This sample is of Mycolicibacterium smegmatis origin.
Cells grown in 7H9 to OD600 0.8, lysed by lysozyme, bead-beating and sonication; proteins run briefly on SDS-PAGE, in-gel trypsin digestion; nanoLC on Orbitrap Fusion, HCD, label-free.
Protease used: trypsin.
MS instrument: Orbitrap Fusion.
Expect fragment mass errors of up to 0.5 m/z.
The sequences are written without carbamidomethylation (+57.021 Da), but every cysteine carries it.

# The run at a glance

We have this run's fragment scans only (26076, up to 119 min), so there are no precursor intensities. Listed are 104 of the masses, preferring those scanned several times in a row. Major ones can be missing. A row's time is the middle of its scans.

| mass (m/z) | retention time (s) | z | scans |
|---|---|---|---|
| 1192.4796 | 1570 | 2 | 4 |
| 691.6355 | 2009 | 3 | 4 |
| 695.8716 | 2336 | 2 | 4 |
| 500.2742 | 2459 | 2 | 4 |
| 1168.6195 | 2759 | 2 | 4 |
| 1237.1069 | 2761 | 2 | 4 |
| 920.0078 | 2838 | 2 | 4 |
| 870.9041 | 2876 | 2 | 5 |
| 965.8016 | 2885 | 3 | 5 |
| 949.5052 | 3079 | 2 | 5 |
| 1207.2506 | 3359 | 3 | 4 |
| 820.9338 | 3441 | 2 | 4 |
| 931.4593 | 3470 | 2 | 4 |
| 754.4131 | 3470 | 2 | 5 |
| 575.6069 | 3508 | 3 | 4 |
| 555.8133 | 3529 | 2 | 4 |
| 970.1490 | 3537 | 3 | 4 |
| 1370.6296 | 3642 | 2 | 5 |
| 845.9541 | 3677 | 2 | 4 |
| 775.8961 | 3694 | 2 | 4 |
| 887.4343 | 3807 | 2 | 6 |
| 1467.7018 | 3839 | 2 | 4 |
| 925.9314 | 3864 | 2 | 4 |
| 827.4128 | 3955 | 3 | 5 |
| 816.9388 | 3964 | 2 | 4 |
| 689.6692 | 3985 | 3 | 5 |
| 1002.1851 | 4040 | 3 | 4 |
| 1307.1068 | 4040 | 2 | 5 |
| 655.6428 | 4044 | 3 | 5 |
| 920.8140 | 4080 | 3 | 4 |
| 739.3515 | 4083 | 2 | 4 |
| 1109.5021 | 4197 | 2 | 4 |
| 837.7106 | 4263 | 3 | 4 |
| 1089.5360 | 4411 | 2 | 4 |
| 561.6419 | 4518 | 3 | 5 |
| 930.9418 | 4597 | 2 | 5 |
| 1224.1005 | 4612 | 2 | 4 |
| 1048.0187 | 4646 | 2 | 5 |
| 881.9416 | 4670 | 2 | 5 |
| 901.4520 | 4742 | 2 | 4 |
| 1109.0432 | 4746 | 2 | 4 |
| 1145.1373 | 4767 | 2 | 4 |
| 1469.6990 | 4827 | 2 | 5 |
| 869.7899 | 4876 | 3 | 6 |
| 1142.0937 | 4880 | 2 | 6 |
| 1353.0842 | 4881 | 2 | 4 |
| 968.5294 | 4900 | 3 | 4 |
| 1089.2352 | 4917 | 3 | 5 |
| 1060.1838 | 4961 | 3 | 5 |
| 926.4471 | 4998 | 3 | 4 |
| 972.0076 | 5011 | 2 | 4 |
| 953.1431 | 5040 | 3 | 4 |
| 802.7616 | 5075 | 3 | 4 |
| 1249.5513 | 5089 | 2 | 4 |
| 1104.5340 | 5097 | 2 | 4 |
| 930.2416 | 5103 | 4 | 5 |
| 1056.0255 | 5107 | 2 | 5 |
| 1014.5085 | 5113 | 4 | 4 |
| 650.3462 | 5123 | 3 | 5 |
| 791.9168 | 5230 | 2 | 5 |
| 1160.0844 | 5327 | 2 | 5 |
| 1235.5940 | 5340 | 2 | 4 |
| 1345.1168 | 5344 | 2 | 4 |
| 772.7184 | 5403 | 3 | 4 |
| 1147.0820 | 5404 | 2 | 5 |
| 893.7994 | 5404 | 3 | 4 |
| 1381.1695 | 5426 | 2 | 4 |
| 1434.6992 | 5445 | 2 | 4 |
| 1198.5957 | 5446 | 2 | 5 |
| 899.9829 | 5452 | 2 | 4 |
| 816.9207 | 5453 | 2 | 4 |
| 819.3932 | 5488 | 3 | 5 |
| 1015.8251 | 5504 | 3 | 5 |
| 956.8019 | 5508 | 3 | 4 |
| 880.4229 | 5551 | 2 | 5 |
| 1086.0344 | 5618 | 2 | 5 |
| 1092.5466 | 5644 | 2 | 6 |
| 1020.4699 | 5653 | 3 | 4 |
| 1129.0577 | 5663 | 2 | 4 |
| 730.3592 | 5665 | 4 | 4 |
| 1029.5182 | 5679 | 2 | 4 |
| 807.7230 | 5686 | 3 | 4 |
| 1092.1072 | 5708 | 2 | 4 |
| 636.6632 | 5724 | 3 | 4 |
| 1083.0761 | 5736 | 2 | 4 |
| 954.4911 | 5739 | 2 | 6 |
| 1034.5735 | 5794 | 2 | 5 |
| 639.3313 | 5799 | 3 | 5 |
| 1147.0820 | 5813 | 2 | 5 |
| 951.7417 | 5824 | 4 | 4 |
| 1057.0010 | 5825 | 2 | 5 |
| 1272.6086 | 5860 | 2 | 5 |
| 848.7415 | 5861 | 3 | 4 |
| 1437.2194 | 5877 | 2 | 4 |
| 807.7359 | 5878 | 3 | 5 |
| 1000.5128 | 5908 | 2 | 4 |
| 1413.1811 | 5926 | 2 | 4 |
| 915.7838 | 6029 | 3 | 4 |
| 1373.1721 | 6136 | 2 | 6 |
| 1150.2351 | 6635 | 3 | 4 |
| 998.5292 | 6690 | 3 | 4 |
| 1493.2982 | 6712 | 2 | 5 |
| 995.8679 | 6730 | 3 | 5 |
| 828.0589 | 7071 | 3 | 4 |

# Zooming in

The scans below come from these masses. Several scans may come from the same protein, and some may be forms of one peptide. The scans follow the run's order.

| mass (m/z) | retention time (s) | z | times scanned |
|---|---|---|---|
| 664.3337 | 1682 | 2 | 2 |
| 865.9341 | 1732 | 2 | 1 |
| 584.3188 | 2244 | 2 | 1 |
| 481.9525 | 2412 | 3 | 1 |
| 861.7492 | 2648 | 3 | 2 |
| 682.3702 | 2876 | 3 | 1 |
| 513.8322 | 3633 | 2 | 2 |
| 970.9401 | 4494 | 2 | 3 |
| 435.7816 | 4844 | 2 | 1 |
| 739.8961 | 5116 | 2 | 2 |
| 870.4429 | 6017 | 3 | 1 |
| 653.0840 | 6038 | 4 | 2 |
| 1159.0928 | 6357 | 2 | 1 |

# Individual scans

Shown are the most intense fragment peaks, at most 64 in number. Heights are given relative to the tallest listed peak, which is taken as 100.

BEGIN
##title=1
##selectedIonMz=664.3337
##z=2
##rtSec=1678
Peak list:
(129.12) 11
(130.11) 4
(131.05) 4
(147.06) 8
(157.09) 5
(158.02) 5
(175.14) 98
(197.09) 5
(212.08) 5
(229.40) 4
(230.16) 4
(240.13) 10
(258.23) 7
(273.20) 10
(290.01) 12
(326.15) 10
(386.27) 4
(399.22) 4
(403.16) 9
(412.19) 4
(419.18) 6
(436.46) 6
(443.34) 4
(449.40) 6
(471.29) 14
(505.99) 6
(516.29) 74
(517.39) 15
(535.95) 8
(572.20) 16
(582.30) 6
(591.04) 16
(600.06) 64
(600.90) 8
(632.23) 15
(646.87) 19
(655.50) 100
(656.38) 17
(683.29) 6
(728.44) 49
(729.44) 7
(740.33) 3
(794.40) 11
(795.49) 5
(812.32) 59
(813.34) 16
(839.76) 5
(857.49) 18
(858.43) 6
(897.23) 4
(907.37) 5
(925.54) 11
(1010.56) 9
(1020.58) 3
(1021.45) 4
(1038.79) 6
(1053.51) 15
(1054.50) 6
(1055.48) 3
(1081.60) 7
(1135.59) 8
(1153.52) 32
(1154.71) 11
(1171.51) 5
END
Ion assignments:
175.14 y1 +R
290.01 y2 +D
403.16 y3 +I
516.29 y4 +L
728.44 y6 +PD
857.49 y7 +E
535.95 y9²⁺ +GR
600.06 y10²⁺ +Q
258.23 b2 +EQ
471.29 b4 +GR
812.32 b7 +EPD
925.54 b8 +L
1153.52 b10 +ID
157.09 y1-H2O
158.02 y1-NH3
273.20 y2-NH3
386.27 y3-NH3
1053.51 y9-NH3
591.04 y10-H2O²⁺
240.13 b2-H2O
582.30 b5-H2O
794.40 b7-H2O
907.37 b8-H2O
1020.58 b9-H2O
1021.45 b9-NH3
1135.59 b10-H2O
230.16 a2
443.34 a4
1010.56 a9
655.50 precursor-H2O²⁺
517.39 y4 iso1
729.44 y6 iso1
795.49 b7-H2O iso1
813.34 b7 iso1
858.43 y7 iso1
1054.50 y9-NH3 iso1
1154.71 b10 iso1
Ranked matches:
* EQGREPDLIDR (confidence 0.99)
Source protein: Adenylosuccinate lyase (purB, A0R4I6)

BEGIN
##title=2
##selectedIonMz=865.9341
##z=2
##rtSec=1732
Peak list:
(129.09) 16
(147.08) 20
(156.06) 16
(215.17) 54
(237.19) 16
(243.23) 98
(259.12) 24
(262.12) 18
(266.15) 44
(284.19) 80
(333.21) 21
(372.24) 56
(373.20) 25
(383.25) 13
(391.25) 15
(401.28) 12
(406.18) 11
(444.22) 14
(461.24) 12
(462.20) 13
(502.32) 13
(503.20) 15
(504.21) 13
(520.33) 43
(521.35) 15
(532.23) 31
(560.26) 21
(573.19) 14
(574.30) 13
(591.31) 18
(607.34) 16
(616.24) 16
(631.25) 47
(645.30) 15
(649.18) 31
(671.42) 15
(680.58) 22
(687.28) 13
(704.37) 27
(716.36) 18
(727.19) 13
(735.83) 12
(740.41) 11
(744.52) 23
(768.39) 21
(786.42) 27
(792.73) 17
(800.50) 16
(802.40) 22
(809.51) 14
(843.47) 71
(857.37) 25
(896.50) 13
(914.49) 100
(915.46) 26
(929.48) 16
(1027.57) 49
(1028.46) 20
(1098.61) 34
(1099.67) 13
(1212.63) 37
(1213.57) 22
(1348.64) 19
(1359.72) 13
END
Ion assignments:
147.08 y1 +K
284.19 y2 +H
383.25 y3 +V
520.33 y4 +H
649.18 y5 +E
786.42 y6 +H
843.47 y7 +G
914.49 y8 +A
1027.57 y9 +L
1098.61 y10 +A
1212.63 y11 +N
1359.72 y12 +F
680.58 y12²⁺
809.51 y14²⁺ +EE
243.23 b2 +IE
372.24 b3 +E
704.37 b6 +FNA
1348.64 b12
129.09 y1-H2O
266.15 y2-H2O
502.32 y4-H2O
503.20 y4-NH3
768.39 y6-H2O
896.50 y8-H2O
616.24 b5-NH3
687.28 b6-NH3
215.17 a2
800.50 b7-NH3 or y14-H2O²⁺
521.35 y4 iso1
915.46 y8 iso1
1028.46 y9 iso1
1099.67 y10 iso1
1213.57 y11 iso1
Ranked matches:
* IEEFNALAGHEHVHK (confidence 0.99)
Source protein: Adenylosuccinate lyase (purB, A0R4I6)

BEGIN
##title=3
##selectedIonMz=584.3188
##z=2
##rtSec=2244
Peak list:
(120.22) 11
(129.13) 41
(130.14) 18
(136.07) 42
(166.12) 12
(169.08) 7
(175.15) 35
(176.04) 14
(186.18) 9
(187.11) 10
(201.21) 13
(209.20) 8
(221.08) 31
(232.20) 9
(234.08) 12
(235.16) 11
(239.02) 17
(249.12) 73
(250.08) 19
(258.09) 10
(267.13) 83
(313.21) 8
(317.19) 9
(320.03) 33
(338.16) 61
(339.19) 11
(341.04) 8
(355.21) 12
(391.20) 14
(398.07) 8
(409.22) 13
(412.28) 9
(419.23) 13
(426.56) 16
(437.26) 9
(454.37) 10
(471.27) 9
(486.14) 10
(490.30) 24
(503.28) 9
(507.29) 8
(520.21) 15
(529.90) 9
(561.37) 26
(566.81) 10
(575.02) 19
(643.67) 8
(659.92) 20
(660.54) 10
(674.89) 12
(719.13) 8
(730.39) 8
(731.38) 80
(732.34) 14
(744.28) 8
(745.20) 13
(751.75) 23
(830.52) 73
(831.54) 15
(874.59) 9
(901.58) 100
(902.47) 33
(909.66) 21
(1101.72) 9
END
Ion assignments:
175.15 y1 +R
490.30 y4 +LAM
561.37 y5 +A
660.54 y6 +V
731.38 y7 +A
830.52 y8 +V
901.58 y9 +A
267.13 b2 +EH
338.16 b3 +A
437.26 b4 +V
249.12 b2-H2O
419.23 b4-H2O
409.22 a4
732.34 y7 iso1
831.54 y8 iso1
902.47 y9 iso1
Ranked matches:
* EHAVAVALAMR (confidence 0.99)
Source protein: Adenylosuccinate lyase (purB, A0R4I6)

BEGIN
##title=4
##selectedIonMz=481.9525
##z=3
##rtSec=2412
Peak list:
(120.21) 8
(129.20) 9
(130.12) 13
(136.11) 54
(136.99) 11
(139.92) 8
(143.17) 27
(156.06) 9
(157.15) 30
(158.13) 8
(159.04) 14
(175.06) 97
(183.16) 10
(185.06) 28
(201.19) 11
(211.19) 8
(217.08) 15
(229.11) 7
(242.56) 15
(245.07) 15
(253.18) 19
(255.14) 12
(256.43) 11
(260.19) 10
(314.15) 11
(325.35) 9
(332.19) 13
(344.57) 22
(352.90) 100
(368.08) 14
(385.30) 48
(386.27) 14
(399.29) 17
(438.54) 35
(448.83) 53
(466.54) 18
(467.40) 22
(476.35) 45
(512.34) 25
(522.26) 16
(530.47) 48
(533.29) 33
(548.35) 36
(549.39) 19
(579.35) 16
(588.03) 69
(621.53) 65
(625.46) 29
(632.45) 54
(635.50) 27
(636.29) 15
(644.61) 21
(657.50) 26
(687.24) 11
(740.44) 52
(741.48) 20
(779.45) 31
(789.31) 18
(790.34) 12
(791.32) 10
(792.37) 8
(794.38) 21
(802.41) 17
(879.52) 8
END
Ion assignments:
175.06 y1 +R
385.30 y3 +PL
548.35 y4 +Y
352.90 y5²⁺ +R
588.03 y9²⁺
399.29 b3 +LRE
512.34 b4 +L
625.46 b5 +I
740.44 b6 +D
448.83 b7²⁺ +R
530.47 b8²⁺ +Y
635.50 b10²⁺ +PL
157.15 y1-H2O
802.41 y6-NH3
253.18 b2-NH3
476.35 precursor-H2O³⁺
136.11 immonium Y
386.27 y3 iso1
741.48 b6 iso1
Ranked matches:
* LRELIDRYPLR (confidence 0.99)
Source protein: Adenylosuccinate lyase (purB, A0R4I6)

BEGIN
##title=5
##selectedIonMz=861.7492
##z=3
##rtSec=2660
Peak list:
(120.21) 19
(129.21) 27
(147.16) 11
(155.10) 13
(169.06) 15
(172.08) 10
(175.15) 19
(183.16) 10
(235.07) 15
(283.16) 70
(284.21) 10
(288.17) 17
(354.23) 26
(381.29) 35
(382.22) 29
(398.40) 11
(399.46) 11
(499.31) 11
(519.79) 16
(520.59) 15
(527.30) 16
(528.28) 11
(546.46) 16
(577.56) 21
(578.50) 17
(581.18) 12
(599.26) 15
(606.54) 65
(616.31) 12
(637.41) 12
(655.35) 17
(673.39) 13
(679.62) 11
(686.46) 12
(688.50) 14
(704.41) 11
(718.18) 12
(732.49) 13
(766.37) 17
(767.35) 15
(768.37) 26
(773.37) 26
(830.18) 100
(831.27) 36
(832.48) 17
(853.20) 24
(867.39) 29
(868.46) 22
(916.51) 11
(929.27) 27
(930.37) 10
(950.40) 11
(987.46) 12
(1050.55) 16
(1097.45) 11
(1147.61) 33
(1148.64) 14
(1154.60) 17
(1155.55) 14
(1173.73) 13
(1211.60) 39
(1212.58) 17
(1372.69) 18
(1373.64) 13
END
Ion assignments:
147.16 y1 +K
381.29 y3 +PH
599.26 y5 +AM[Oxidation]
686.46 y6 +S
773.37 y7 +S
830.18 y8 +G
929.27 y9 +V
1211.60 y12 +PGQ
606.54 y12²⁺
732.49 y21³⁺
655.35 b6
768.37 b7 +L
867.39 b8 +V
1097.45 b10 +TE
1154.60 b11 +G
1372.69 b13 +FA
129.21 y1-H2O
950.40 b9-H2O
120.21 immonium F
831.27 y8 iso1
930.37 y9 iso1
1155.55 b11 iso1
1212.58 y12 iso1
1373.64 b13 iso1
Ranked matches:
* LM[Oxidation]AGHELVTEGFAPGQVGSSAM[Oxidation]PHK (confidence 0.99)
Source protein: Adenylosuccinate lyase (purB, A0R4I6)

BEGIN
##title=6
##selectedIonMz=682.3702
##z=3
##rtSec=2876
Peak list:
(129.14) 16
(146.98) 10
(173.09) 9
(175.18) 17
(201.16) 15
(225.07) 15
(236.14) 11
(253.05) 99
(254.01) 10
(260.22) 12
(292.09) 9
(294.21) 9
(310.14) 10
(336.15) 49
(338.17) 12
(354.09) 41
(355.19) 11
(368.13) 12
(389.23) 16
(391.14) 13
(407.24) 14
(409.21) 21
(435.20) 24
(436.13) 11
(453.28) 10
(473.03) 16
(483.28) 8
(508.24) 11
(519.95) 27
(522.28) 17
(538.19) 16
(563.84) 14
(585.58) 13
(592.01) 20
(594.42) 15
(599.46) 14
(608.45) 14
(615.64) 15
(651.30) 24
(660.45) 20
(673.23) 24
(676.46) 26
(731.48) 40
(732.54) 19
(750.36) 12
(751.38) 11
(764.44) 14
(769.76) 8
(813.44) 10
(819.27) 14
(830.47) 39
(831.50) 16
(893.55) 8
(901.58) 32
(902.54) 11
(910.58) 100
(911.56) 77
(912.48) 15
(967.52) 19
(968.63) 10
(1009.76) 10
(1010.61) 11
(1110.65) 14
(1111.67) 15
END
Compared with scan 3, the neutral mass is about 877.47 Da heavier. Shared peaks include scan 3's y1, y6, y7, y8 and y9.
Ion assignments:
175.18 y1 +R
660.45 y6
731.48 y7 +A
830.47 y8 +V
901.58 y9 +A
519.95 y10²⁺ +H
819.27 y15²⁺
201.16 b2 +EA
409.21 b4 +AH
538.19 b5 +E
750.36 b7 +VI
608.45 b11²⁺
563.84 b10-H2O²⁺
599.46 b11-H2O²⁺
173.09 a2
676.46 precursor-H2O³⁺
732.54 y7 iso1
831.50 y8 iso1
902.54 y9 iso1
Ranked matches:
* EAAHEVIKEHAVAVALAMR (confidence 0.99)
Source protein: Adenylosuccinate lyase (purB, A0R4I6)

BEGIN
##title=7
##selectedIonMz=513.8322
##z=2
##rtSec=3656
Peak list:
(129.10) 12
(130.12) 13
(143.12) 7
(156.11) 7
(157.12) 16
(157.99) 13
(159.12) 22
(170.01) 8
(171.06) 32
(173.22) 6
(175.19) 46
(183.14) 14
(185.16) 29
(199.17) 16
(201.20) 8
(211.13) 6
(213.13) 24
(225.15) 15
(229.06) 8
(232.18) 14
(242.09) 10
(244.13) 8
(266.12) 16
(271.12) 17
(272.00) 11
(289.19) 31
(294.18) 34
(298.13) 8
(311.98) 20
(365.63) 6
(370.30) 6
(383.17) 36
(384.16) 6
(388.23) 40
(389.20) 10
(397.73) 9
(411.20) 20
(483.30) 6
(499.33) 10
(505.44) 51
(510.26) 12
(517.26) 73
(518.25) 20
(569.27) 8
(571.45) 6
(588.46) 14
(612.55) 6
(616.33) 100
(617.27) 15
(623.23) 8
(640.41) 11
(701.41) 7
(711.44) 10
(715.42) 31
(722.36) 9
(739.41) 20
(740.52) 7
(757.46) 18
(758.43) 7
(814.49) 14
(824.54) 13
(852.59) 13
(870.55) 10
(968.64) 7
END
Ion assignments:
175.19 y1 +R
571.45 y5
757.46 y6 +W
870.55 y7 +L
569.27 b4
640.41 b5 +A
739.41 b6 +V
852.59 b7 +L
157.12 y1-H2O
271.12 y2-NH3
722.36 b6-NH3
129.10 a1
242.09 a2
159.12 immonium W
758.43 y6 iso1
Ranked matches:
* RLWLAVLR (confidence 0.99)
Source protein: Adenylosuccinate lyase (purB, A0R4I6)

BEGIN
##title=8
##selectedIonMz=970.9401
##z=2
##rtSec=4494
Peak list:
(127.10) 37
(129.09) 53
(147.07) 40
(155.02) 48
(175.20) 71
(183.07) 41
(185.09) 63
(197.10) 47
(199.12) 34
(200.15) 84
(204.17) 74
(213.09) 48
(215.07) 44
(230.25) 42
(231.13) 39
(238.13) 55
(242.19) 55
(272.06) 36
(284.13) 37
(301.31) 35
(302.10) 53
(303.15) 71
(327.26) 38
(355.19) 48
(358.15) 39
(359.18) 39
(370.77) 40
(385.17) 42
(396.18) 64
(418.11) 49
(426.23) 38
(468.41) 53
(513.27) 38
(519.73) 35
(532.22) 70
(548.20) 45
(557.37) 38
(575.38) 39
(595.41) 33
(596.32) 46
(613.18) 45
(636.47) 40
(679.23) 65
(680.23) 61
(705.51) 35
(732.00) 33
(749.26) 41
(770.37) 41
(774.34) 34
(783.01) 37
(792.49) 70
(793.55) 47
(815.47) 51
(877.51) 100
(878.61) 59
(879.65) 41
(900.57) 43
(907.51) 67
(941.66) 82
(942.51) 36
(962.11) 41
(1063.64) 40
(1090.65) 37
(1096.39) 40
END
Ion assignments:
147.07 y1 +K
204.17 y2 +G
303.15 y3 +V
418.11 y4 +D
532.22 y6 +GG
679.23 y7 +F
792.49 y8 +L
907.51 y9 +D
155.02 b2 +GP
302.10 b3 +M[Oxidation]
359.18 b4 +G
774.34 b8
129.09 y1-H2O
127.10 a2
962.11 precursor-H2O²⁺
Ranked matches:
* GPM[Oxidation]GTAQDM[Oxidation]LDLFGGDVGK (confidence 0.99)
Source protein: Adenylosuccinate lyase (purB, A0R4I6)

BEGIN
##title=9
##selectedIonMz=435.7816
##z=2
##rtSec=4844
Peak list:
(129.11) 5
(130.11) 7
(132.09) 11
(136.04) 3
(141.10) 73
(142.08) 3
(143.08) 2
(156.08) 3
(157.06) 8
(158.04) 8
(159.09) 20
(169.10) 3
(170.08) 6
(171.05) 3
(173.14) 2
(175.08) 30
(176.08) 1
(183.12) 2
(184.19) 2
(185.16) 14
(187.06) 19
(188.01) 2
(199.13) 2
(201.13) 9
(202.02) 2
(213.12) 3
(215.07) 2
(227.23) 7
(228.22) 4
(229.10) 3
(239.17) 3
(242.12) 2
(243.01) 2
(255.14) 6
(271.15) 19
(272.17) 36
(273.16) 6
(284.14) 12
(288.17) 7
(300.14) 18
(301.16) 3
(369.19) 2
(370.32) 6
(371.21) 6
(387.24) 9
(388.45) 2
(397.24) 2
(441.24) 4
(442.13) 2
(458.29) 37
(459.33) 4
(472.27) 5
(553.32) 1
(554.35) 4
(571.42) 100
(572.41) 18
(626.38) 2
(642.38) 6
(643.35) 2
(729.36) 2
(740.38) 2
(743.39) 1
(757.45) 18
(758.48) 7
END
Against scan 7, the neutral mass is about 156.10 Da lighter. The peaks in common include scan 7's y1, y5 and y6.
Ion assignments:
175.08 y1 +R
288.17 y2 +L
387.24 y3 +V
458.29 y4 +A
571.42 y5 +L
757.45 y6 +W
300.14 b2 +LW
157.06 y1-H2O
271.15 y2-NH3
441.24 y4-NH3
554.35 y5-NH3
272.17 a2
159.09 immonium W
459.33 y4 iso1
572.41 y5 iso1
758.48 y6 iso1
Ranked matches:
* LWLAVLR (confidence 0.99)
Source protein: Adenylosuccinate lyase (purB, A0R4I6)

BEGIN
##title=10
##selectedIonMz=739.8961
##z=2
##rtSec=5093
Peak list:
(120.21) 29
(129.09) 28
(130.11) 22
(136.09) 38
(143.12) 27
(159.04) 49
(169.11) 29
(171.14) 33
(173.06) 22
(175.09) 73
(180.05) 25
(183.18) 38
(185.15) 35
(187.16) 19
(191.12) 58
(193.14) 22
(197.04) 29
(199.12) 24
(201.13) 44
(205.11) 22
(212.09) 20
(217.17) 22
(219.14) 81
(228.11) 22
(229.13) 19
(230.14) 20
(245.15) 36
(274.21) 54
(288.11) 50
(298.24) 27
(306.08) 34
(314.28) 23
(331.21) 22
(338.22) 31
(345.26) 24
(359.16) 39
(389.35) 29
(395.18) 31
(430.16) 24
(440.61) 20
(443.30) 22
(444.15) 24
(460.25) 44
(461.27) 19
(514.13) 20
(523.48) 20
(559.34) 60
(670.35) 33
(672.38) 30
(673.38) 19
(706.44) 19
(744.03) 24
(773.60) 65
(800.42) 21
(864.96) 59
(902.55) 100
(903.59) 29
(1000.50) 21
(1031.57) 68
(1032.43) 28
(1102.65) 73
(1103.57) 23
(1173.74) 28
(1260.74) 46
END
Ion assignments:
175.09 y1 +R
389.35 y3 +LT
460.25 y4 +A
559.34 y5 +V
672.38 y6 +L
773.60 y7 +T
902.55 y8 +E
1031.57 y9 +E
1102.65 y10 +A
1173.74 y11 +A
1260.74 y12 +S
219.14 b2 +FA
306.08 b3 +S
706.44 b7
443.30 y4-NH3
201.13 b2-H2O
288.11 b3-H2O
359.16 b4-H2O
430.16 b5-H2O
191.12 a2
903.59 y8 iso1
1032.43 y9 iso1
1103.57 y10 iso1
Ranked matches:
* FASAAEETLVALTR (confidence 0.99)
Source protein: Adenylosuccinate lyase (purB, A0R4I6)

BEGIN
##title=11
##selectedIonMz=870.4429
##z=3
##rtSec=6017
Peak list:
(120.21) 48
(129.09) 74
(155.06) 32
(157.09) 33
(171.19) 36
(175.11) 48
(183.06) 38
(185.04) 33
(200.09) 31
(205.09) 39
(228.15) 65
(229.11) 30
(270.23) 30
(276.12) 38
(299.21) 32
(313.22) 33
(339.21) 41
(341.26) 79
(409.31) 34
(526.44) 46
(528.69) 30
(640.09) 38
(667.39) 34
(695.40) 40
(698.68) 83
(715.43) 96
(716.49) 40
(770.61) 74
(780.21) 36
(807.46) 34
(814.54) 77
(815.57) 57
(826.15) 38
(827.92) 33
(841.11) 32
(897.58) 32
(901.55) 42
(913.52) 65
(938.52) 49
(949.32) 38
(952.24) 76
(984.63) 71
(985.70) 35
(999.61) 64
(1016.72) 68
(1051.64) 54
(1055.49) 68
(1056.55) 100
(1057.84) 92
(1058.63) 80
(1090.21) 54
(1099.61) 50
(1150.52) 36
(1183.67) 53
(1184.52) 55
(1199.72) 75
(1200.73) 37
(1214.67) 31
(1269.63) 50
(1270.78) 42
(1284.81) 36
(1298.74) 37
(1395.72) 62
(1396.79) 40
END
Ion assignments:
175.11 y1 +R
526.44 y4 +HTI
999.61 y9
1056.55 y10 +G
1184.52 y12 +GA
780.21 y15²⁺ +VQF
667.39 b6
938.52 b9 +LSA
1051.64 b10 +L
640.09 b12²⁺ +VQ
270.23 y2-H2O
120.21 immonium F
Ranked matches:
* SLDHDVLSALVQFGAGPSSMAHTIR (confidence 0.99)
Source protein: Adenylosuccinate lyase (purB, A0R4I6)

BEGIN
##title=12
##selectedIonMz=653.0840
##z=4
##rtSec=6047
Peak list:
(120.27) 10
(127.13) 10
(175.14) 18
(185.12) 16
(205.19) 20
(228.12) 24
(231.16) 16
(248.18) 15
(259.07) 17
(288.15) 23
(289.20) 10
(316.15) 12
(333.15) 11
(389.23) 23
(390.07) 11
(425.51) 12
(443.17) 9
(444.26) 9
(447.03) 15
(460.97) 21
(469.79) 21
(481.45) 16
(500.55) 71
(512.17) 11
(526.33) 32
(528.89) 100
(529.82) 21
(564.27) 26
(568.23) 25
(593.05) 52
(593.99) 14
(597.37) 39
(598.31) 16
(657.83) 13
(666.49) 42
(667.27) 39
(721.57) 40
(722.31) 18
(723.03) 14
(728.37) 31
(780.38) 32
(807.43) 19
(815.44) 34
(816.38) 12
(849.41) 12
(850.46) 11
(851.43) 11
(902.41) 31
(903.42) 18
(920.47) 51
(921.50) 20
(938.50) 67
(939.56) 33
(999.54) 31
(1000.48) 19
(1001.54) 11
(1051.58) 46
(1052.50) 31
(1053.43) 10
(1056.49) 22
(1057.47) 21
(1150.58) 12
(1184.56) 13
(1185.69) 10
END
The same neutral mass as scan 11, at another charge and at about the same time. Recurring here: that scan's b9, b10, y1, y4, y9, y10 and y12.
Ion assignments:
175.14 y1 +R
389.23 y3 +TI
526.33 y4 +H
597.37 y5 +A
728.37 y6 +M
815.44 y7 +S
902.41 y8 +S
999.54 y9 +P
500.55 y9²⁺
1056.49 y10 +G
528.89 y10²⁺
564.27 y11²⁺ +A
1184.56 y12 +G
593.05 y12²⁺
666.49 y13²⁺ +F
316.15 b3 +SLD
568.23 b5 +HD
780.38 b7 +VL
938.50 b9 +SA
469.79 b9²⁺
1051.58 b10 +L
1150.58 b11 +V
849.41 b8-H2O
920.47 b9-H2O
288.15 y2 or a3
598.31 y5 iso1
816.38 y7 iso1
903.42 y8 iso1
921.50 b9-H2O iso1
939.56 b9 iso1
1000.48 y9 iso1
1052.50 b10 iso1
1185.69 y12 iso1
Ranked matches:
* SLDHDVLSALVQFGAGPSSMAHTIR (confidence 0.99)
Source protein: Adenylosuccinate lyase (purB, A0R4I6)

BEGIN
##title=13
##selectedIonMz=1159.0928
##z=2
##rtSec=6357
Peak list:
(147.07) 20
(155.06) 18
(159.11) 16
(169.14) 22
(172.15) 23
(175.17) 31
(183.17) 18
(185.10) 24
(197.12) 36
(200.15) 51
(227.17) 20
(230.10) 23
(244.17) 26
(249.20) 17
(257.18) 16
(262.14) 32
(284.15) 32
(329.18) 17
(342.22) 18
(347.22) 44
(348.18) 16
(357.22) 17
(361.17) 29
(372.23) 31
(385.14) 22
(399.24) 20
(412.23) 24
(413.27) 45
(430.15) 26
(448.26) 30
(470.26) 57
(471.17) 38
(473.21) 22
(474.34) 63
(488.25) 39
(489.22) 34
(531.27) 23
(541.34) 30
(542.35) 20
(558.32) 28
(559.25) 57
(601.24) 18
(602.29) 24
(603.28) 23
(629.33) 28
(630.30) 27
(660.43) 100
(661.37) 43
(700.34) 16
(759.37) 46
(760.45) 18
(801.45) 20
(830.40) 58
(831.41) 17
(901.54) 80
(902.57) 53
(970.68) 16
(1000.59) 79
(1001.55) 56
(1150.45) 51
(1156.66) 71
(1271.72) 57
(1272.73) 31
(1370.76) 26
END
Ion assignments:
175.17 y1 +R
262.14 y2 +S
361.17 y3 +V
474.34 y4 +L
660.43 y6 +GE
759.37 y7 +V
830.40 y8 +A
901.54 y9 +A
1000.59 y10 +V
1156.66 y12 +GV
1271.72 y13 +D
1370.76 y14 +V
200.15 b2 +QA
347.22 b3 +F
448.26 b4 +T
244.17 y2-H2O
183.17 b2-NH3
329.18 b3-H2O
430.15 b4-H2O
488.25 b5-NH3
558.32 b6-H2O
559.25 b6-NH3
629.33 b7-H2O
801.45 b9-H2O
172.15 a2
1150.45 precursor-H2O²⁺
661.37 y6 iso1
760.45 y7 iso1
831.41 y8 iso1
902.57 y9 iso1
1001.55 y10 iso1
1272.73 y13 iso1
Ranked matches:
* QAFTGAAGDQVDGVVAAVGELVSR (confidence 0.99)
Source protein: Adenylosuccinate lyase (purB, A0R4I6)

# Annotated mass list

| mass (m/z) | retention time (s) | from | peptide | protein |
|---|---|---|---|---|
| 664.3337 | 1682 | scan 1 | EQGREPDLIDR | purB |
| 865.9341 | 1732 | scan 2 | IEEFNALAGHEHVHK | purB |
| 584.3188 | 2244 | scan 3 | EHAVAVALAMR | purB |
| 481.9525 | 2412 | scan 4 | LRELIDRYPLR | purB |
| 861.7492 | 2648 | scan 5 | LM[Oxidation]AGHELVTEGFAPGQVGSSAM[Oxidation]PHK | purB |
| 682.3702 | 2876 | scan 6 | EAAHEVIKEHAVAVALAMR | purB |
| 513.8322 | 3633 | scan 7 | RLWLAVLR | purB |
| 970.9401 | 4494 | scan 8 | GPM[Oxidation]GTAQDM[Oxidation]LDLFGGDVGK | purB |
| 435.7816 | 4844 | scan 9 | LWLAVLR | purB |
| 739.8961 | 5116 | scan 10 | FASAAEETLVALTR | purB |
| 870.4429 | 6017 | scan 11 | SLDHDVLSALVQFGAGPSSMAHTIR | purB |
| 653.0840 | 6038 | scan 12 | SLDHDVLSALVQFGAGPSSMAHTIR | purB |
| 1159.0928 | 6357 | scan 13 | QAFTGAAGDQVDGVVAAVGELVSR | purB |

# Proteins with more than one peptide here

- Scans 1, 2, 3, 4, 5, 6, 7, 8, 9, 10, 11, 12 and 13: 12 peptides of Adenylosuccinate lyase (purB, A0R4I6). These scans cover residues 33-40, 84-98, 162-186, 190-208, 236-285, 387-416 and 438-461 of its 474 residues.